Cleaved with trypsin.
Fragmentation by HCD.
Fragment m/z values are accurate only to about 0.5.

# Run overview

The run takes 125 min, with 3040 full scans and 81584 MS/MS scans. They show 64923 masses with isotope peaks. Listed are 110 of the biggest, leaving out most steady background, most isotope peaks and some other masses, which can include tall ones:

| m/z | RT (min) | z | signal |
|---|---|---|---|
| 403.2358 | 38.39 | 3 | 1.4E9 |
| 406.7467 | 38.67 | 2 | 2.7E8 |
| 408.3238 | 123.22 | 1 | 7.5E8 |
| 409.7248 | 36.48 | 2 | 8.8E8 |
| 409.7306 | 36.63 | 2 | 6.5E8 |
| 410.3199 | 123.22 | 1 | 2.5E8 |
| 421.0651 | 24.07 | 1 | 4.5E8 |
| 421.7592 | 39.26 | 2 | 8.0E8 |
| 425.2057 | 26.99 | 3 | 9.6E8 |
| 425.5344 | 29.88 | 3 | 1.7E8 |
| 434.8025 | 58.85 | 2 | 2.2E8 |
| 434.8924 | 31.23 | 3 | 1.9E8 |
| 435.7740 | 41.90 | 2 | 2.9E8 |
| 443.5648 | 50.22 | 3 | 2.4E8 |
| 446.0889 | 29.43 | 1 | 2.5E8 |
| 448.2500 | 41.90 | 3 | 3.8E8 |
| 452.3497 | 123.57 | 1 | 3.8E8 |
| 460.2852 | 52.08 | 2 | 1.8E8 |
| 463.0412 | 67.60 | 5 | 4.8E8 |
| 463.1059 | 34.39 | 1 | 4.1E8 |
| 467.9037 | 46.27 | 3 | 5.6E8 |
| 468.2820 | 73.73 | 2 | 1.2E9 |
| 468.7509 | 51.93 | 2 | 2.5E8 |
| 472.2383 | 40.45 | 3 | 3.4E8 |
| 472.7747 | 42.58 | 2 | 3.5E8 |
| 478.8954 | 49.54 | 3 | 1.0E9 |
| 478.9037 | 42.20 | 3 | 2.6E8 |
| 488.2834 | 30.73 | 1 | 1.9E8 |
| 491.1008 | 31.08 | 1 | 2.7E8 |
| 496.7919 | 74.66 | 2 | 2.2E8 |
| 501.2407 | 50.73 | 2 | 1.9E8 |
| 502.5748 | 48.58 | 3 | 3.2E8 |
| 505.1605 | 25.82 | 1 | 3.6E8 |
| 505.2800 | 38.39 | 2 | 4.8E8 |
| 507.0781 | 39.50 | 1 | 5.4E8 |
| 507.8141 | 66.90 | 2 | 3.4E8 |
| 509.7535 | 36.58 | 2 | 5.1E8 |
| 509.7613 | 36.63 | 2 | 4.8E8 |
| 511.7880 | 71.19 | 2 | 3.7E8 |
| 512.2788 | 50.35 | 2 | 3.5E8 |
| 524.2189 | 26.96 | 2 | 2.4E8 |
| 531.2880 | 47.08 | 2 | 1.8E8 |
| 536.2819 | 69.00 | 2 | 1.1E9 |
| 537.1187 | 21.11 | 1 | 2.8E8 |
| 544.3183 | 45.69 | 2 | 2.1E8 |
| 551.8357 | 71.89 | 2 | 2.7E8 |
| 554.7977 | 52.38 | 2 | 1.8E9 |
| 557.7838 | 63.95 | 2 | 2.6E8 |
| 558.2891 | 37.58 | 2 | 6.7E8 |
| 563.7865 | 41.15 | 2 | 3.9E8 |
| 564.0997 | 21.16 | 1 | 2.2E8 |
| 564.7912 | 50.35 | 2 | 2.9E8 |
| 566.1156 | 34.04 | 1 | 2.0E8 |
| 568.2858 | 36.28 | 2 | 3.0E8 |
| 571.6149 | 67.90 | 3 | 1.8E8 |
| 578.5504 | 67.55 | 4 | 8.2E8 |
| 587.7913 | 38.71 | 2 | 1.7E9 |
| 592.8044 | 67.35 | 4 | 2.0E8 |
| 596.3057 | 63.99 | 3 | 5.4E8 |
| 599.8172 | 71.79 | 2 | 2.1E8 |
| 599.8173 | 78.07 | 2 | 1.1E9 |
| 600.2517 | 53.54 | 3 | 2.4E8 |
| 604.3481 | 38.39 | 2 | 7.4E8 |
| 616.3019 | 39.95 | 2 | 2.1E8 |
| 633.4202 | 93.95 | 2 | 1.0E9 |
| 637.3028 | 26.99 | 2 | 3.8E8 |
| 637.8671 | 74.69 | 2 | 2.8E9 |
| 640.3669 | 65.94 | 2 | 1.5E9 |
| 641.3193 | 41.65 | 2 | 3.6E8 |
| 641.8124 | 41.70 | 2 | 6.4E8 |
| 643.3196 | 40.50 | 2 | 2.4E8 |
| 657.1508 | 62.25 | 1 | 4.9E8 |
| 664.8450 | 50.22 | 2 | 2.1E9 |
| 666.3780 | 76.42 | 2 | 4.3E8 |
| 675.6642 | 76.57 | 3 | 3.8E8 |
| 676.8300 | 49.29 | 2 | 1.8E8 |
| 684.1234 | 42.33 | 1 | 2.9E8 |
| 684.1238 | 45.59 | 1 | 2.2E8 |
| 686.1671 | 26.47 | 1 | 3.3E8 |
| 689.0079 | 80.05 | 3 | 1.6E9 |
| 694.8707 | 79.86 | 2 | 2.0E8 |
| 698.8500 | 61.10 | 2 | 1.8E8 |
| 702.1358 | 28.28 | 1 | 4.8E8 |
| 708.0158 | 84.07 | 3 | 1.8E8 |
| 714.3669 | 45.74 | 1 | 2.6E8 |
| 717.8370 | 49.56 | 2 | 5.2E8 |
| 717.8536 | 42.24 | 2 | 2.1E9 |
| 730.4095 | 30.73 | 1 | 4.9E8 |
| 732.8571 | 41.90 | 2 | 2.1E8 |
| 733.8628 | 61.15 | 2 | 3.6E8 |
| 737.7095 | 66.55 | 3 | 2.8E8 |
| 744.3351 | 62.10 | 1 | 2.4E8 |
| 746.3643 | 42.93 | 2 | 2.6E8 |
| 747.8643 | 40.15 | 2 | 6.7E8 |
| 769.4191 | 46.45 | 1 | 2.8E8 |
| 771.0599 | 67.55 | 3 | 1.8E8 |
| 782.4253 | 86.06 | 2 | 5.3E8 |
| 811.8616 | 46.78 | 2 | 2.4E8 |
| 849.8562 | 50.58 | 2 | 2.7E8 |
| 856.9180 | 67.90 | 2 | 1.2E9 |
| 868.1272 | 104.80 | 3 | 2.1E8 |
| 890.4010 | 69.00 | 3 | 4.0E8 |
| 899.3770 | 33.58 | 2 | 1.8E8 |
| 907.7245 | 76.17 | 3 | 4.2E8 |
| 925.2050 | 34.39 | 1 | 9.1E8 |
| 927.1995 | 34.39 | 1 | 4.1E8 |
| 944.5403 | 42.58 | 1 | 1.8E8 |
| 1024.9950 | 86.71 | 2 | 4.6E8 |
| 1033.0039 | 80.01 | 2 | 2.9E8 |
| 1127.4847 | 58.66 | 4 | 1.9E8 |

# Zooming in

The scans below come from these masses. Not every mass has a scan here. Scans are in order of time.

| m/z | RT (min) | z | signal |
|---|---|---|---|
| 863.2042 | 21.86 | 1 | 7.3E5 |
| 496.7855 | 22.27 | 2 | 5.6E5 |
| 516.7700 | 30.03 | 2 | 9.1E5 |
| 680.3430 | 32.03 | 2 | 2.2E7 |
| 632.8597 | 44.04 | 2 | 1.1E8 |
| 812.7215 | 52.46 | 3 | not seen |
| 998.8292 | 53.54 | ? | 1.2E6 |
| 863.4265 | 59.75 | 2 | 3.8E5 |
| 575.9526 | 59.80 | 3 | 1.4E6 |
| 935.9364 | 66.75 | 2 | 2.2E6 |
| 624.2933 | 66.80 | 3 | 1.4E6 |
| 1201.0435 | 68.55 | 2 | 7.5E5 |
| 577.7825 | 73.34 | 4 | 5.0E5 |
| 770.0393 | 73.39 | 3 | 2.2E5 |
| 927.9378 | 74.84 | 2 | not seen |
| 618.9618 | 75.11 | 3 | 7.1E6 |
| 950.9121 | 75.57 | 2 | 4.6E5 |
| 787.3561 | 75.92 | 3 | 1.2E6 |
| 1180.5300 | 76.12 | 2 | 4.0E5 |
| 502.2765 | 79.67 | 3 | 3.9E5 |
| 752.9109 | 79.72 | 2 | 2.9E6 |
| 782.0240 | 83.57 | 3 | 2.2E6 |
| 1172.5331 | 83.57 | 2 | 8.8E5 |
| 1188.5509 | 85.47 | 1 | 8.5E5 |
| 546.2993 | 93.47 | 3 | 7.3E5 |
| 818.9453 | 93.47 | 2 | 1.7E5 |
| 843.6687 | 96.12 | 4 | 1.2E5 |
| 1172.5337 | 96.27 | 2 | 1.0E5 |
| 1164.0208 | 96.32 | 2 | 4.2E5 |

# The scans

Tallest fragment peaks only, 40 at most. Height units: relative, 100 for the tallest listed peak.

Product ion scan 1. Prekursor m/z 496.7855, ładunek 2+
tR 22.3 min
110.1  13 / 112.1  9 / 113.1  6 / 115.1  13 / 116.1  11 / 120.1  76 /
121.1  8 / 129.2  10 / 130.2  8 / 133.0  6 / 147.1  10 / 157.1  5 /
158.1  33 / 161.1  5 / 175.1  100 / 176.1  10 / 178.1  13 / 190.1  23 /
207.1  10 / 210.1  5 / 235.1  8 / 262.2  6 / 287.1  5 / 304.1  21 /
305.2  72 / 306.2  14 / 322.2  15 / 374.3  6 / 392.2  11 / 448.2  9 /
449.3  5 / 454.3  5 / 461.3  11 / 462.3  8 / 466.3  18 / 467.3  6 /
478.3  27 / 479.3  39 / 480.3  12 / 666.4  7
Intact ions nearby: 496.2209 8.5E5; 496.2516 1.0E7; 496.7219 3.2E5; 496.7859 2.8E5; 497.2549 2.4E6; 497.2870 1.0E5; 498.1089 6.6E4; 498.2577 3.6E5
What each peak is: no ion series assigned
Peptide call: unassigned

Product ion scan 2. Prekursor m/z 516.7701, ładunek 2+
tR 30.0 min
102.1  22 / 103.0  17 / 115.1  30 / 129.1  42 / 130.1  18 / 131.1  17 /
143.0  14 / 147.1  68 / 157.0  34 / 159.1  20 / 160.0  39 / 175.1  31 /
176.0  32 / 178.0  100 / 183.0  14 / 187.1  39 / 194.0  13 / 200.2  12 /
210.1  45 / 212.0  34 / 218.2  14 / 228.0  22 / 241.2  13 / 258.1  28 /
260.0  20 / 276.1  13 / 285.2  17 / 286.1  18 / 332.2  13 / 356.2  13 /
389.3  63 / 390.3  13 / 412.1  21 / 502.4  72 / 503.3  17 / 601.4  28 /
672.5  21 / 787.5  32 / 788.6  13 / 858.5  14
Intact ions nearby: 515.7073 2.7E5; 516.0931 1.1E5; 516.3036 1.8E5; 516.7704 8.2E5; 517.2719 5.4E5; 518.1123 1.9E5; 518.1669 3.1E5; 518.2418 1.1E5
What each peak is:
- y1-H2O, 129.1
- y1 or a2, 147.1
- b2-H2O, 157.0
- b2, 175.1
- y2-H2O, 200.2
- y2 or a3, 218.2
- b3-H2O, 228.0
- y3, 332.2
- y4, 389.3
- y4 iso1, 390.3
- y5, 502.4
- y5 iso1, 503.3
- y6, 601.4
- y7, 672.5
- y8, 787.5
- y8 iso1, 788.6
- y9, 858.5
Peptide call: SSADAVLGNAK
ID confidence: 99%

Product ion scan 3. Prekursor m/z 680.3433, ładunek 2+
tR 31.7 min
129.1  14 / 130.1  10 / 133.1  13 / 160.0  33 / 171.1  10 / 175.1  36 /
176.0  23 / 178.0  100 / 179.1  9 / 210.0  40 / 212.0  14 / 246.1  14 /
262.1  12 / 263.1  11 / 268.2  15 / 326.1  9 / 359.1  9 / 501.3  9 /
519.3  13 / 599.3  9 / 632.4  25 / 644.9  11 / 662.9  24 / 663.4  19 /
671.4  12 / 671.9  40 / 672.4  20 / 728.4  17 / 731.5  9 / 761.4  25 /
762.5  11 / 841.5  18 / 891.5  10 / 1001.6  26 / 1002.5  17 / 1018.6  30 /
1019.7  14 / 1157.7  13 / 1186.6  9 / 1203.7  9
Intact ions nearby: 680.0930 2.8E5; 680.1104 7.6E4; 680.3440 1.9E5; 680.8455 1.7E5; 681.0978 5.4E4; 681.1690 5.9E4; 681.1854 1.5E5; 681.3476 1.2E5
What each peak is:
- y1, 175.1
- y2, 246.1
- y3, 359.1
- y4-H2O or b7^2, 501.3
- y4, 519.3
- b4, 599.3
- y5, 632.4
- prec-H2O^2, 671.4
- b5, 728.4
- y6, 761.4
- y6 iso1, 762.5
- b6, 841.5
- b7 or y8-NH3, 1001.6
- y8, 1018.6
- y8 iso1, 1019.7
- y9-NH3 or a9, 1157.7
Peptide call: [Carbamidomethyl]-QRQEELC[Carbamidomethyl]LAR
ID confidence: 45%
Other possibilities: QRQE[Carbamidomethyl]ELC[Carbamidomethyl]LAR [20%]

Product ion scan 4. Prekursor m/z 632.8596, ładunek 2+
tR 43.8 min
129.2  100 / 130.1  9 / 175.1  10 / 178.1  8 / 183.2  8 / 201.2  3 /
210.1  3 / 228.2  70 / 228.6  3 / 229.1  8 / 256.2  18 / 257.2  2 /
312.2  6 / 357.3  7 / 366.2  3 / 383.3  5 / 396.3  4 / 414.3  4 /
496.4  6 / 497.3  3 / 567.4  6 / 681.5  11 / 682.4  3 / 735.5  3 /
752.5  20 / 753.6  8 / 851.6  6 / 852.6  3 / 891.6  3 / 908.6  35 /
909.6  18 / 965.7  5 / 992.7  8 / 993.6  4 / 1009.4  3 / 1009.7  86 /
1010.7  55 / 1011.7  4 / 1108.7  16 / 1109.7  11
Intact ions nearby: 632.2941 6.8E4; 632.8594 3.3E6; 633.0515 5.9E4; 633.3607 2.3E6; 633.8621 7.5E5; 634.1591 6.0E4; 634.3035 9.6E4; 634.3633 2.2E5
What each peak is:
- a1, 129.2
- y1, 175.1
- a2, 228.2
- b2, 256.2
- y3-NH3, 312.2
- a10, 908.6
- a11, 965.7
- y11-NH3, 992.7
- y11, 1009.7
- y11 iso1, 1010.7
- y12, 1108.7
- y12 iso1, 1109.7
Peptide call: RVATTAPAAPGPR
ID confidence: 55%

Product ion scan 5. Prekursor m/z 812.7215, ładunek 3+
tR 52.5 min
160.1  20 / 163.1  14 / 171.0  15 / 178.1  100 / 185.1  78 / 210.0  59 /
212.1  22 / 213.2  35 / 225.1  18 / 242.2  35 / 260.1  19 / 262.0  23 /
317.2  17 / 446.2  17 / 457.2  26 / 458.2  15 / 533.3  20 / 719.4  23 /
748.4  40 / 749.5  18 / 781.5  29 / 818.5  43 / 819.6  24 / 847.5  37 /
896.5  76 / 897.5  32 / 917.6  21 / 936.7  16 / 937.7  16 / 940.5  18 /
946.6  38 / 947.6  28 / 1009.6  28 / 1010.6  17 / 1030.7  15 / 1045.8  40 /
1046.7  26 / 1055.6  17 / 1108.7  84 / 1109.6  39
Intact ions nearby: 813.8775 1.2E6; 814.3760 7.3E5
What each peak is:
- b2-NH3, 225.1
- b2, 242.2
- y6, 748.4
- y6 iso1, 749.5
- y7, 847.5
- y8, 946.6
- y8 iso1, 947.6
- y9, 1045.8
- y9 iso1, 1046.7
Peptide call: LQTC[Carbamidomethyl]APDEDSC[Carbamidomethyl]IVVVTETNRK with an M+1 precursor
ID confidence: 90%

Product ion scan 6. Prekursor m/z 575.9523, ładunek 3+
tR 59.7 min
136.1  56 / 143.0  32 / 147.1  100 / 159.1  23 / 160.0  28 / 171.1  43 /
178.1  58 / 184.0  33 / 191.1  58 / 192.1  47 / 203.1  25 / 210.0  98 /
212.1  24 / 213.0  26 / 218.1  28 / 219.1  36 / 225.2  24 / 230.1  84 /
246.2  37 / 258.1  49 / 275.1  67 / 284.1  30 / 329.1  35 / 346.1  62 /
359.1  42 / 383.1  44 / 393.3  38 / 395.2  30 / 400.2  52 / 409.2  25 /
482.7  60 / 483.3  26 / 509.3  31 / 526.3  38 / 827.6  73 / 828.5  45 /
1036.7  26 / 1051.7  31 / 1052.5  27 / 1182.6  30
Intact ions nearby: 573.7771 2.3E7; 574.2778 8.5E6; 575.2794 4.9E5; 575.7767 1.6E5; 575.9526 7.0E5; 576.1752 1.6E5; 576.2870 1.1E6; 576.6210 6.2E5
What each peak is:
- Y immonium, 136.1
- y1, 147.1
- y2, 246.2
- b2-NH3, 258.1
- b2, 275.1
- b3-NH3, 329.1
- b3, 346.1
- y3, 393.3
- y10^3, 395.2
- y8^2, 482.7
- y9^2 or b5-H2O, 526.3
- y7, 827.6
- y7 iso1, 828.5
- y9, 1051.7
- y10, 1182.6
Peptide call: C[Carbamidomethyl]NAVVMSHGTLYFVK
ID confidence: 99%

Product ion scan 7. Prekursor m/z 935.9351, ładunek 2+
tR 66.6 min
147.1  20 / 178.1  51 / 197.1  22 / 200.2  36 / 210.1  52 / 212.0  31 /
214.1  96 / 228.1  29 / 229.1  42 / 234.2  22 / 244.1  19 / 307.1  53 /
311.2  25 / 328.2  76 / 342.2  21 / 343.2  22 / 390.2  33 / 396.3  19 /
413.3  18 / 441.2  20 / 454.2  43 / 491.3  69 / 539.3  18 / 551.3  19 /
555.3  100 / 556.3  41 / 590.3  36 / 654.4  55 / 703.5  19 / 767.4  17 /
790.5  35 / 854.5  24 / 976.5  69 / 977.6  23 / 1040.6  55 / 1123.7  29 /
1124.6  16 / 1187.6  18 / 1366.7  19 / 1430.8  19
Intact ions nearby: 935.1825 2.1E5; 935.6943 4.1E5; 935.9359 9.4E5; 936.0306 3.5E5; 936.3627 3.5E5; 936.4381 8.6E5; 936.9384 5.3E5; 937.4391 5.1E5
What each peak is:
- y1, 147.1
- b2-NH3, 197.1
- b2, 214.1
- y2, 307.1
- b3-NH3, 311.2
- b3, 328.2
- a4, 413.3
- b4, 441.2
- y3, 454.2
- b5-NH3, 539.3
- y4, 555.3
- y5, 654.4
- y6, 767.4
- y7, 854.5
- y9, 1040.6
- y10, 1187.6
- y12, 1430.8
Peptide call: VNNLDQFGESIVTM[Oxidation]C[Carbamidomethyl]K
ID confidence: 99%

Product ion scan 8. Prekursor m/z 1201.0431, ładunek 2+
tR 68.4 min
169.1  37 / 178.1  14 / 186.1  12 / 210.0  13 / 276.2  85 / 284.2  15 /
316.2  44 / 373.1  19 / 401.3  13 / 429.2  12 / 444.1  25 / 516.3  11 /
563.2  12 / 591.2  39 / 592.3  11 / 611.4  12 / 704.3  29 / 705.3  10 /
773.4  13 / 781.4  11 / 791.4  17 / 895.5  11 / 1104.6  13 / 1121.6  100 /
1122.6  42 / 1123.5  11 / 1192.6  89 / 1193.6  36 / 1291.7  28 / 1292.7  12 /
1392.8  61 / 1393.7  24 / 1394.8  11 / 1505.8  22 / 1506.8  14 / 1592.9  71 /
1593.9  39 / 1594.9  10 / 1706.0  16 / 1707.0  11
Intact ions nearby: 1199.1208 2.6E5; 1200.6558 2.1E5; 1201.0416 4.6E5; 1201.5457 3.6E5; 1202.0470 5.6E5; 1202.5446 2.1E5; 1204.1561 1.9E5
What each peak is:
- y2, 276.2
- b3, 373.1
- b4, 444.1
- a5, 563.2
- b5, 591.2
- y5, 592.3
- b6, 704.3
- b7-H2O, 773.4
- b7, 791.4
- b10, 1104.6
Peptide call: C[Carbamidomethyl]DPAFLSITVAPENYMGSD[Carbamidomethyl]TR
ID confidence: 20%
Other possibilities: C[Carbamidomethyl]DPAFLSITVAPENYM[Carbamidomethyl]GSDTR [10%]

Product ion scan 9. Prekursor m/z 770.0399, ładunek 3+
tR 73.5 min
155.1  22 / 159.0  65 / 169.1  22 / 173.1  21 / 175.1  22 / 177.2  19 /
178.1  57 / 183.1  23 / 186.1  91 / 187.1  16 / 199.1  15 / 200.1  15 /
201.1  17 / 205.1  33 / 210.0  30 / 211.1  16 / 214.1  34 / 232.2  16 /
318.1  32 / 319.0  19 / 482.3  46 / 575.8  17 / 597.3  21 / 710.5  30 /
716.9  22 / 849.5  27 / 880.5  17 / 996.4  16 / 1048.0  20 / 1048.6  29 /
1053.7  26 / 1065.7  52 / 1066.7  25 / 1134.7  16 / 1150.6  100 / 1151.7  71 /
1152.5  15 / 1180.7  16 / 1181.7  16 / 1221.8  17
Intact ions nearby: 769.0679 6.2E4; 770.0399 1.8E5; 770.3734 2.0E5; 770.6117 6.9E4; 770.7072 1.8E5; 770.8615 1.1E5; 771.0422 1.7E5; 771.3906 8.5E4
What each peak is:
- W immonium, 159.0
- y1, 175.1
- a2, 186.1
- b2, 214.1
- y4, 482.3
- y5, 597.3
- y6, 710.5
- y8, 880.5
- b8-H2O, 996.4
- y18^2, 1048.0
- y10, 1065.7
- y10 iso1, 1066.7
- y11, 1180.7
Peptide call: NVAC[Carbamidomethyl]WFVHNN[Deamidated]GQGLIDGIHR
ID confidence: 85%

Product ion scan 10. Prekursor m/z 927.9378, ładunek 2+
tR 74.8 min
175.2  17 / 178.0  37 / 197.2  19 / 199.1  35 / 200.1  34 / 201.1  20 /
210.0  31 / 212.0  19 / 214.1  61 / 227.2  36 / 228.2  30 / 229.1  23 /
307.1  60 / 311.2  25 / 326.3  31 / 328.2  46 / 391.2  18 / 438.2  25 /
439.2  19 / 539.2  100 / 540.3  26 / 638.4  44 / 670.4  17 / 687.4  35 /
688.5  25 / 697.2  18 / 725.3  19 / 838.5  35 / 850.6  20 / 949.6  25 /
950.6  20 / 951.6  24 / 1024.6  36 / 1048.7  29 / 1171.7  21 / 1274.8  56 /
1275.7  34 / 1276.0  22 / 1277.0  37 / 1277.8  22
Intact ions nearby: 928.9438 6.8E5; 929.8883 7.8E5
Against scan 7, this peptide measures about 15.99 Da lighter. Recurring here: that scan's b2, b3 and y2. Shifted by that mass: scan 7's y3 to 438.2, y4 to 539.2, y5 to 638.4, y7 to 838.5, y9 to 1024.6.
What each peak is:
- b2-NH3, 197.2
- b2, 214.1
- y2, 307.1
- b3-NH3, 311.2
- b3, 328.2
- y3, 438.2
- y4, 539.2
- y4 iso1, 540.3
- y5, 638.4
- y7, 838.5
- y9, 1024.6
- y10, 1171.7
Peptide call: VNNLDQFGESIVTMC[Carbamidomethyl]K
ID confidence: 99%

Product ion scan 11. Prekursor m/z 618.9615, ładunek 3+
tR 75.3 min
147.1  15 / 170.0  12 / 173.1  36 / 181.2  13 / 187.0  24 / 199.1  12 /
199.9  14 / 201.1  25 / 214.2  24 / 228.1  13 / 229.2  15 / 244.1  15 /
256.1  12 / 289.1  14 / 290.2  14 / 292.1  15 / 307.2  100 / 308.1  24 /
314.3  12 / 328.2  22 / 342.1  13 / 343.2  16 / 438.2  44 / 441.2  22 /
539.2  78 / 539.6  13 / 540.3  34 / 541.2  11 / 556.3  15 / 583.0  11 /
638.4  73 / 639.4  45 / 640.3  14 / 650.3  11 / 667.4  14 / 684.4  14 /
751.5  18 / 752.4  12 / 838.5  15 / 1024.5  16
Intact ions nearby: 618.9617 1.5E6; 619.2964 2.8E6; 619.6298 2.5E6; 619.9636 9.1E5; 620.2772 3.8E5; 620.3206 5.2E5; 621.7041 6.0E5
The same neutral mass as scan 10, in a different charge state and at about the same time. Shared peaks include that scan's b2, b3, y2, y3, y4, y5, y7 and y9.
What each peak is:
- y1, 147.1
- b2, 214.2
- y2-H2O, 289.1
- y2, 307.2
- b3, 328.2
- y3, 438.2
- b4, 441.2
- y4, 539.2
- b5, 556.3
- y5, 638.4
- b6-NH3, 667.4
- b6, 684.4
- y6, 751.5
- y7, 838.5
- y9, 1024.5
Peptide call: VNNLDQFGESIVTMC[Carbamidomethyl]K
ID confidence: 99%

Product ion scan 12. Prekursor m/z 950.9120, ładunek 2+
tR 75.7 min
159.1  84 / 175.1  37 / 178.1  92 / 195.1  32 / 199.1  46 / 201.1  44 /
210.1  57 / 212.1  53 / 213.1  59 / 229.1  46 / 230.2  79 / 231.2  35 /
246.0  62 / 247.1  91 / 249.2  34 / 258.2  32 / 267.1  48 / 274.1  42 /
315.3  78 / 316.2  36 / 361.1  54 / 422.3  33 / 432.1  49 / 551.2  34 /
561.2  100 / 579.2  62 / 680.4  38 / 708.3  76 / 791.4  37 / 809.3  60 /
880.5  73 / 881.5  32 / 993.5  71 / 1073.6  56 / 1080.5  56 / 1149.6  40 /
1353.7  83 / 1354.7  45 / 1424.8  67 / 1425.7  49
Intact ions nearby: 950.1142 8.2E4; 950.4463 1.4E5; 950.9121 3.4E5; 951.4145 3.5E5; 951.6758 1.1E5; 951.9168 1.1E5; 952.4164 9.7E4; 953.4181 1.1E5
What each peak is:
- y2-H2O, 229.1
- y2, 247.1
- a2, 267.1
- b4, 561.2
- a5, 680.4
- b5, 708.3
- b7, 880.5
- b7 iso1, 881.5
- b8, 993.5
- b9, 1080.5
- b10-H2O, 1149.6
- b12, 1353.7
- b12 iso1, 1354.7
- b13, 1424.8
- b13 iso1, 1425.7
Peptide call: FFEHFGDLSSADAVMNN
ID confidence: 99%

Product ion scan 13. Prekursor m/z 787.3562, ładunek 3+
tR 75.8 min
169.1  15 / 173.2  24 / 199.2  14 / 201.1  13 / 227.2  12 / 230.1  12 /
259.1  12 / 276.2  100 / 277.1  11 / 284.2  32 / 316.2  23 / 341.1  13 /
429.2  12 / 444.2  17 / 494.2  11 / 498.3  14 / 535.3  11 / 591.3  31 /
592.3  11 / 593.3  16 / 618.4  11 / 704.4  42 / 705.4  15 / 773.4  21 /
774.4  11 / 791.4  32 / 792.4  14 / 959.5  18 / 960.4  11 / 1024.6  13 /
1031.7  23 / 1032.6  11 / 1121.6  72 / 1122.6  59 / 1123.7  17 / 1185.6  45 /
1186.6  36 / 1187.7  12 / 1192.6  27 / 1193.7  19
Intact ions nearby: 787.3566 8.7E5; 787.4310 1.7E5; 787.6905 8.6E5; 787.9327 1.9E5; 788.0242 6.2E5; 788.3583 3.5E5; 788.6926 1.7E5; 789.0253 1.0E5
What each peak is:
- b2 or y2, 276.2
- b4, 444.2
- y5, 535.3
- b5, 591.3
- b5 iso1, 592.3
- y10^2, 593.3
- b6, 704.4
- b6 iso1, 705.4
- b7-H2O, 773.4
- b7-H2O iso1, 774.4
- b7, 791.4
- b7 iso1, 792.4
- y8, 959.5
- y8 iso1, 960.4
- y10, 1185.6
- y10 iso1, 1186.6
Peptide call: C[Carbamidomethyl]DPAFLSITVAPENYM[Oxidation]GSDTR
ID confidence: 90%

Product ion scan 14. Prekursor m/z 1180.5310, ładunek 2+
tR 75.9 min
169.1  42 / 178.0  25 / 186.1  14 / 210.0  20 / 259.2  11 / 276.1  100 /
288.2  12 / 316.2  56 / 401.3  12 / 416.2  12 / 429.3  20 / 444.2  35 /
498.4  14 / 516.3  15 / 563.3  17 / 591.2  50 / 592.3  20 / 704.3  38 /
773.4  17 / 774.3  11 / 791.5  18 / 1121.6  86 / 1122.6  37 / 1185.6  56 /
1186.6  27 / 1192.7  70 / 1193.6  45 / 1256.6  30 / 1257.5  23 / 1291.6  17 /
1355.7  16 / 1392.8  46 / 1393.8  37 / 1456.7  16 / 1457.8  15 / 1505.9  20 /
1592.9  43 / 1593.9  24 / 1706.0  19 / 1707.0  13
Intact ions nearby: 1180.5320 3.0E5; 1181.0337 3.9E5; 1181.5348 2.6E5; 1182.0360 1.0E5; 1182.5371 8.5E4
The same neutral mass as scan 13, in a different charge state and at about the same time. Shared peaks include scan 13's b4, b5, b6, b7 and y10.
What each peak is:
- y2-NH3, 259.2
- b2 or y2, 276.1
- a4, 416.2
- b4, 444.2
- a5, 563.3
- b5, 591.2
- b5 iso1, 592.3
- b6, 704.3
- b7-H2O, 773.4
- b7, 791.5
- y10, 1185.6
- y10 iso1, 1186.6
- y11, 1256.6
- y11 iso1, 1257.5
- y12, 1355.7
- y13, 1456.7
- y13 iso1, 1457.8
Peptide call: C[Carbamidomethyl]DPAFLSITVAPENYM[Oxidation]GSDTR
ID confidence: 90%

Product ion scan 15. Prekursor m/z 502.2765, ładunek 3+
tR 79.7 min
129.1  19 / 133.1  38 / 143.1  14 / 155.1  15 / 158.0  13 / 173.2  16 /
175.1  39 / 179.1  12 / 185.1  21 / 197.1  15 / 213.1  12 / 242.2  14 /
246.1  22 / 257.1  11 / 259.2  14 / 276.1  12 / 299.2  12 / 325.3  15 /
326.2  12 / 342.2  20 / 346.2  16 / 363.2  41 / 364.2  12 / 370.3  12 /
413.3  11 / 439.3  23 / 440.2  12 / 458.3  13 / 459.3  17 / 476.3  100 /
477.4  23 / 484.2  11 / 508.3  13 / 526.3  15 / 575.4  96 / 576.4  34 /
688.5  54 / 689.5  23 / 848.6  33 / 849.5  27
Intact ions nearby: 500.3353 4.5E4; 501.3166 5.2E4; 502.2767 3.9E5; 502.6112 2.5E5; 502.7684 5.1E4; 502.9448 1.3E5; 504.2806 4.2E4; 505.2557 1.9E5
What each peak is:
- b2, 129.1
- y1, 175.1
- b4, 257.1
- y2-NH3, 259.2
- y2, 276.1
- a5, 342.2
- y3-NH3, 346.2
- y3, 363.2
- y3 iso1, 364.2
- b5, 370.3
- b6-H2O, 439.3
- y4, 476.3
- y4 iso1, 477.4
- y5, 575.4
- y5 iso1, 576.4
- y6, 688.5
- y6 iso1, 689.5
- y7, 848.6
Peptide call: AGAGLSSLC[Carbamidomethyl]LVLSTR
ID confidence: 99%

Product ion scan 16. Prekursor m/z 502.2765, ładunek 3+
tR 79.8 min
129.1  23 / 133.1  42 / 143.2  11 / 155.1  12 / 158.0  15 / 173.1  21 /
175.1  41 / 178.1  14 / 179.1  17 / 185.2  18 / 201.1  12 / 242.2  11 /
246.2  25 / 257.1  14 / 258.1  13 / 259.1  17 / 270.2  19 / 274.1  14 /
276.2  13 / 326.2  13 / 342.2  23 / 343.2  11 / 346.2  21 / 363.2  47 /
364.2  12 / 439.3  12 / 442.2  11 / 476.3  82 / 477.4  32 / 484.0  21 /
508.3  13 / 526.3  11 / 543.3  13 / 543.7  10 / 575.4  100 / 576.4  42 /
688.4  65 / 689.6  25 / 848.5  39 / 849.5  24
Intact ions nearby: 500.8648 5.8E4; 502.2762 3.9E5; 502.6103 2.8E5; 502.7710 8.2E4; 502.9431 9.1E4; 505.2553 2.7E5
The same precursor as scan 15 and at about the same time. Recurring here: that scan's b4, y1, y2, y3, y4, y5, y6 and y7.
What each peak is:
- b2, 129.1
- y1, 175.1
- b4, 257.1
- y2-NH3, 259.1
- y2, 276.2
- y3-NH3, 346.2
- y3, 363.2
- y3 iso1, 364.2
- b6-H2O, 439.3
- y4, 476.3
- y4 iso1, 477.4
- b7-H2O, 526.3
- y5, 575.4
- y5 iso1, 576.4
- y6, 688.4
- y6 iso1, 689.6
- y7, 848.5
- y7 iso1, 849.5
Peptide call: AGAGLSSLC[Carbamidomethyl]LVLSTR
ID confidence: 99%

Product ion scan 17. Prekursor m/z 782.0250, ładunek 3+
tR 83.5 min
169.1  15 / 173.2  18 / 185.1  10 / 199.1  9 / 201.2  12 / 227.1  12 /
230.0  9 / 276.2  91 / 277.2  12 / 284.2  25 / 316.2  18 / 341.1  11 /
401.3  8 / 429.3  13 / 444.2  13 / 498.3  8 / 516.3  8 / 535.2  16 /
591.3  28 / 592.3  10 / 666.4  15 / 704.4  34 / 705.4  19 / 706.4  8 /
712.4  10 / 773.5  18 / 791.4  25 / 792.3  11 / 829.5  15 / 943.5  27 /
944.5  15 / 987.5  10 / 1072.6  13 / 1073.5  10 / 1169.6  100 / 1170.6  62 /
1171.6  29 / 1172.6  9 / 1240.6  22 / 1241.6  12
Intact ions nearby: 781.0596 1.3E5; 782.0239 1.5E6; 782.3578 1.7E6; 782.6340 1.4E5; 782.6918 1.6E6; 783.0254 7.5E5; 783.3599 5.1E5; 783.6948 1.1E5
Compared with scan 13, the neutral mass is about 15.99 Da lighter. The peaks in common include scan 13's b4, b5, b6, b7 and y5. Shifted by that mass: that scan's y8 to 943.5, y10 to 1169.6.
What each peak is:
- b2 or y2, 276.2
- b4, 444.2
- y5, 535.2
- b5, 591.3
- b5 iso1, 592.3
- y6, 666.4
- b6, 704.4
- b6 iso1, 705.4
- b7-H2O, 773.5
- b7, 791.4
- b7 iso1, 792.3
- y7, 829.5
- y8, 943.5
- y8 iso1, 944.5
- b9-H2O, 987.5
- y9, 1072.6
- y9 iso1, 1073.5
- y10, 1169.6
- y10 iso1, 1170.6
- y11, 1240.6
- y11 iso1, 1241.6
Peptide call: C[Carbamidomethyl]DPAFLSITVAPENYMGSDTR
ID confidence: 99%

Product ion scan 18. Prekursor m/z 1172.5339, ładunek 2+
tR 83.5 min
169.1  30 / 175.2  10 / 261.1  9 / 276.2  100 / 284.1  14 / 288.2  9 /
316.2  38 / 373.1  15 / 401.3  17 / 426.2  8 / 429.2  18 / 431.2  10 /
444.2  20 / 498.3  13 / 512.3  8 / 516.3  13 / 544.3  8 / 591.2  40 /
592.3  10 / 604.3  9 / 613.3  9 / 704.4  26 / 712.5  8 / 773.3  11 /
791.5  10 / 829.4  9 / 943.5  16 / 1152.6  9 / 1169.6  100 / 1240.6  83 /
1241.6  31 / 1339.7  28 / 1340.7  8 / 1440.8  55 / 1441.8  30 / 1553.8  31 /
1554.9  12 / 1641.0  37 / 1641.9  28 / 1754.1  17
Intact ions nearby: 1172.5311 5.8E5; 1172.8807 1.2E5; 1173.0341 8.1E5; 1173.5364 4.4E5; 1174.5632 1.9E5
Same neutral mass as scan 17, in a different charge state and at about the same time. Recurring here: that scan's b4, b5, b6, b7, y7, y8, y10 and y11.
What each peak is:
- y1, 175.2
- b2 or y2, 276.2
- b3, 373.1
- b4-H2O, 426.2
- b4, 444.2
- b5, 591.2
- b5 iso1, 592.3
- b6, 704.4
- b7-H2O, 773.3
- b7, 791.5
- y7, 829.4
- y8, 943.5
- y10-NH3, 1152.6
- y10, 1169.6
- y11, 1240.6
- y11 iso1, 1241.6
- y12, 1339.7
- y12 iso1, 1340.7
- y13, 1440.8
- y13 iso1, 1441.8
- y14, 1553.8
- y14 iso1, 1554.9
- y15, 1641.0
- y15 iso1, 1641.9
- y16, 1754.1
Peptide call: C[Carbamidomethyl]DPAFLSITVAPENYMGSDTR
ID confidence: 99%

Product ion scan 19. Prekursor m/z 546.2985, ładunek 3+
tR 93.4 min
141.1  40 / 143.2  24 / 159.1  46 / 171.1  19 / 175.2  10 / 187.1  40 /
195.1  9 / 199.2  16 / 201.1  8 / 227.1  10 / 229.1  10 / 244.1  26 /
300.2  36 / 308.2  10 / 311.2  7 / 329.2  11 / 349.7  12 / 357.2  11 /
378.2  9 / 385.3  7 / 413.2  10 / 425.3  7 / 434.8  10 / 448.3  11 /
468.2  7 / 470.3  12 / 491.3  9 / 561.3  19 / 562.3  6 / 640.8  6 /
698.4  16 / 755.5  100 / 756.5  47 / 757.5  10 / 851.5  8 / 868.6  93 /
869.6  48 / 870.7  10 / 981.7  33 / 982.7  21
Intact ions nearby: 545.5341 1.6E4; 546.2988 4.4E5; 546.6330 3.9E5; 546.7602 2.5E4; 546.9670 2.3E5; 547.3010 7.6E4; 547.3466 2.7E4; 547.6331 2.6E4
What each peak is:
- a2, 159.1
- y1, 175.2
- b2, 187.1
- b3-NH3, 227.1
- b3, 244.1
- y5^2, 349.7
- b4, 357.2
- y6^2, 378.2
- b8^2, 385.3
- y7^2, 434.8
- y3, 448.3
- b10^2, 470.3
- y8^2, 491.3
- y4, 561.3
- y4 iso1, 562.3
- y11^2, 640.8
- y5, 698.4
- y6, 755.5
- y6 iso1, 756.5
- y7-NH3, 851.5
- y7, 868.6
- y7 iso1, 869.6
- y8, 981.7
- y8 iso1, 982.7
Peptide call: GEGLADLIIGHLC[Carbamidomethyl]IR
ID confidence: 99%

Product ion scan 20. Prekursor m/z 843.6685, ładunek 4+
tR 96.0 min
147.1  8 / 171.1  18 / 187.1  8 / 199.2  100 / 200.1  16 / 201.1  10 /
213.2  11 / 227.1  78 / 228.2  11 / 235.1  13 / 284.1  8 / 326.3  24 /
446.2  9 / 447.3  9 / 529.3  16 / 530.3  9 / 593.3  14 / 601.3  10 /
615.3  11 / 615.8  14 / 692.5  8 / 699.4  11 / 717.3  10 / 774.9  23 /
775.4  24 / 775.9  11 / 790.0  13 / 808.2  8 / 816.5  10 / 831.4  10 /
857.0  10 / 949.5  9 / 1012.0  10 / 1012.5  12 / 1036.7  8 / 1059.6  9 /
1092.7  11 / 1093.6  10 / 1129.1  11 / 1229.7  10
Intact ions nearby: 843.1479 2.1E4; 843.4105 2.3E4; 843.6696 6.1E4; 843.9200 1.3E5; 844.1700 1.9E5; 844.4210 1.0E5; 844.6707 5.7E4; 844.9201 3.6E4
What each peak is:
- y1, 147.1
- a2, 199.2
- b2, 227.1
- b3, 326.3
- y4, 446.2
- y5, 593.3
- y6, 692.5
- y9, 949.5
- y10, 1036.7
- b17-H2O^2, 1059.6
Peptide call: LLVVYPWTQRFFEHFGDLSSADAVM[Oxidation]NNAK
ID confidence: 90%

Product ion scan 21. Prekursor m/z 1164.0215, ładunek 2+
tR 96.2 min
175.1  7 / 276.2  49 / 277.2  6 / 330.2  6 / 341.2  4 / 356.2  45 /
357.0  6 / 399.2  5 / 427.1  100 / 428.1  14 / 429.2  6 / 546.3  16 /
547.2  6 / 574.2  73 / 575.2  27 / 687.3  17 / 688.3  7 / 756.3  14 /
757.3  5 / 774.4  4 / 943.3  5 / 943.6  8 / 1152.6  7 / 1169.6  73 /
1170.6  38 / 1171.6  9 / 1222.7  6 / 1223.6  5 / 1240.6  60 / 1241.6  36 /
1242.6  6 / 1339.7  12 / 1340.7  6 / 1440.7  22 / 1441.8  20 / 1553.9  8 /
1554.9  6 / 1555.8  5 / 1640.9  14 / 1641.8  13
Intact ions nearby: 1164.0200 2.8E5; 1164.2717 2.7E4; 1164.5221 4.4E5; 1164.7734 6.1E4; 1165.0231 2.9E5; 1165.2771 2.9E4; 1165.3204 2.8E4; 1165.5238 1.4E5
Compared with scan 17, this peptide measures about 17.02 Da lighter. Recurring here: that scan's y8, y10 and y11. Shifted by that mass: that scan's b4 to 427.1, b5 to 574.2, b6 to 687.3, b7 to 774.4.
What each peak is:
- y1, 175.1
- y2, 276.2
- b3, 356.2
- b3 iso1, 357.0
- a4, 399.2
- b4, 427.1
- b4 iso1, 428.1
- a5, 546.3
- b5, 574.2
- b5 iso1, 575.2
- b6, 687.3
- b6 iso1, 688.3
- b7-H2O, 756.3
- b7-H2O iso1, 757.3
- b7, 774.4
- y8, 943.6
- y10-NH3, 1152.6
- y10, 1169.6
- y10 iso1, 1170.6
- y11-H2O, 1222.7
- y11, 1240.6
- y11 iso1, 1241.6
- y12, 1339.7
- y12 iso1, 1340.7
- y13, 1440.7
- y13 iso1, 1441.8
- y14, 1553.9
- y14 iso1, 1554.9
- y15, 1640.9
- y15 iso1, 1641.8
Peptide call: C[Pyro-carbamidomethyl]DPAFLSITVAPENYMGSDTR
ID confidence: 70%

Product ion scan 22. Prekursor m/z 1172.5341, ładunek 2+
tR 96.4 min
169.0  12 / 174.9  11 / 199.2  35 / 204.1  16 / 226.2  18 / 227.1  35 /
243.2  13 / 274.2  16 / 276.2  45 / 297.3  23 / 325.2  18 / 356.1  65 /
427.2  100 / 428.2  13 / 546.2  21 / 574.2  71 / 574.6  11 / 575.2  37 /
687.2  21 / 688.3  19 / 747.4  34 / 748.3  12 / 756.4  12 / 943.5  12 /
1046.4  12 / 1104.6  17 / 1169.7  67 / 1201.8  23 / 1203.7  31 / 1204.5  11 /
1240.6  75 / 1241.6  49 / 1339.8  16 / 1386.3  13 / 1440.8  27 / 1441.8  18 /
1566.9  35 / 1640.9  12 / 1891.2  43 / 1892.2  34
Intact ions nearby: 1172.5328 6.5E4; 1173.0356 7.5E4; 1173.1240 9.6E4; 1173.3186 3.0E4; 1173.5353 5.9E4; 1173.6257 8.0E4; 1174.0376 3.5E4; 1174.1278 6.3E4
Same precursor as scan 18, but 13 min later. Recurring here: that scan's y8, y10, y11, y12, y13 and y15.
What each peak is:
- b2 or y2, 276.2
- y8, 943.5
- b10, 1104.6
- y10, 1169.7
- y11, 1240.6
- y11 iso1, 1241.6
- y12, 1339.8
- y13, 1440.8
- y13 iso1, 1441.8
- y15, 1640.9
Peptide call: C[Carbamidomethyl]DPAFLSITVAPENYMGSDTR
ID confidence: 90%

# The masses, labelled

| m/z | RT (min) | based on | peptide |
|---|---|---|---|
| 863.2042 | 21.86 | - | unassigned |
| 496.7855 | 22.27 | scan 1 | unassigned |
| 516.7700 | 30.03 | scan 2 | SSADAVLGNAK |
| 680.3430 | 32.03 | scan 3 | [Carbamidomethyl]-QRQEELC[Carbamidomethyl]LAR (only a guess) |
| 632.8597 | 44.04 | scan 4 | RVATTAPAAPGPR (uncertain) |
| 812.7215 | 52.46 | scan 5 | LQTC[Carbamidomethyl]APDEDSC[Carbamidomethyl]IVVVTETNRK with an M+1 precursor |
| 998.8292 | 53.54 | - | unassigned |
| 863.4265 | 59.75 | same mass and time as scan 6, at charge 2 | C[Carbamidomethyl]NAVVMSHGTLYFVK |
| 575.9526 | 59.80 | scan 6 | C[Carbamidomethyl]NAVVMSHGTLYFVK |
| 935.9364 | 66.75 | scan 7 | VNNLDQFGESIVTM[Oxidation]C[Carbamidomethyl]K |
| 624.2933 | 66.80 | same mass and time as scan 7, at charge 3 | VNNLDQFGESIVTM[Oxidation]C[Carbamidomethyl]K |
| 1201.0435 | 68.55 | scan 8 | C[Carbamidomethyl]DPAFLSITVAPENYMGSD[Carbamidomethyl]TR (only a guess) |
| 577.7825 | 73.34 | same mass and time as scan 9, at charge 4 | NVAC[Carbamidomethyl]WFVHNN[Deamidated]GQGLIDGIHR |
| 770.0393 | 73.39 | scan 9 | NVAC[Carbamidomethyl]WFVHNN[Deamidated]GQGLIDGIHR |
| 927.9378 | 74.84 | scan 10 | VNNLDQFGESIVTMC[Carbamidomethyl]K |
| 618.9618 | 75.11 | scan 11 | VNNLDQFGESIVTMC[Carbamidomethyl]K |
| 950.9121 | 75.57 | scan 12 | FFEHFGDLSSADAVMNN |
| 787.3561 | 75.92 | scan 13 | C[Carbamidomethyl]DPAFLSITVAPENYM[Oxidation]GSDTR |
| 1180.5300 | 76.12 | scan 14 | C[Carbamidomethyl]DPAFLSITVAPENYM[Oxidation]GSDTR |
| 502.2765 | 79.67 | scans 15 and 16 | AGAGLSSLC[Carbamidomethyl]LVLSTR |
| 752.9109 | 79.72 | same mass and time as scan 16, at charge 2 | AGAGLSSLC[Carbamidomethyl]LVLSTR |
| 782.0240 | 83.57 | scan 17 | C[Carbamidomethyl]DPAFLSITVAPENYMGSDTR |
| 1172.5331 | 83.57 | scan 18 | C[Carbamidomethyl]DPAFLSITVAPENYMGSDTR |
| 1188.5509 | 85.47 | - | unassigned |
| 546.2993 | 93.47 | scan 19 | GEGLADLIIGHLC[Carbamidomethyl]IR |
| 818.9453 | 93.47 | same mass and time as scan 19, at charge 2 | GEGLADLIIGHLC[Carbamidomethyl]IR |
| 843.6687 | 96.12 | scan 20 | LLVVYPWTQRFFEHFGDLSSADAVM[Oxidation]NNAK |
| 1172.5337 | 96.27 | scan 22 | C[Carbamidomethyl]DPAFLSITVAPENYMGSDTR |
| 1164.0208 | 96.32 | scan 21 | C[Pyro-carbamidomethyl]DPAFLSITVAPENYMGSDTR (uncertain) |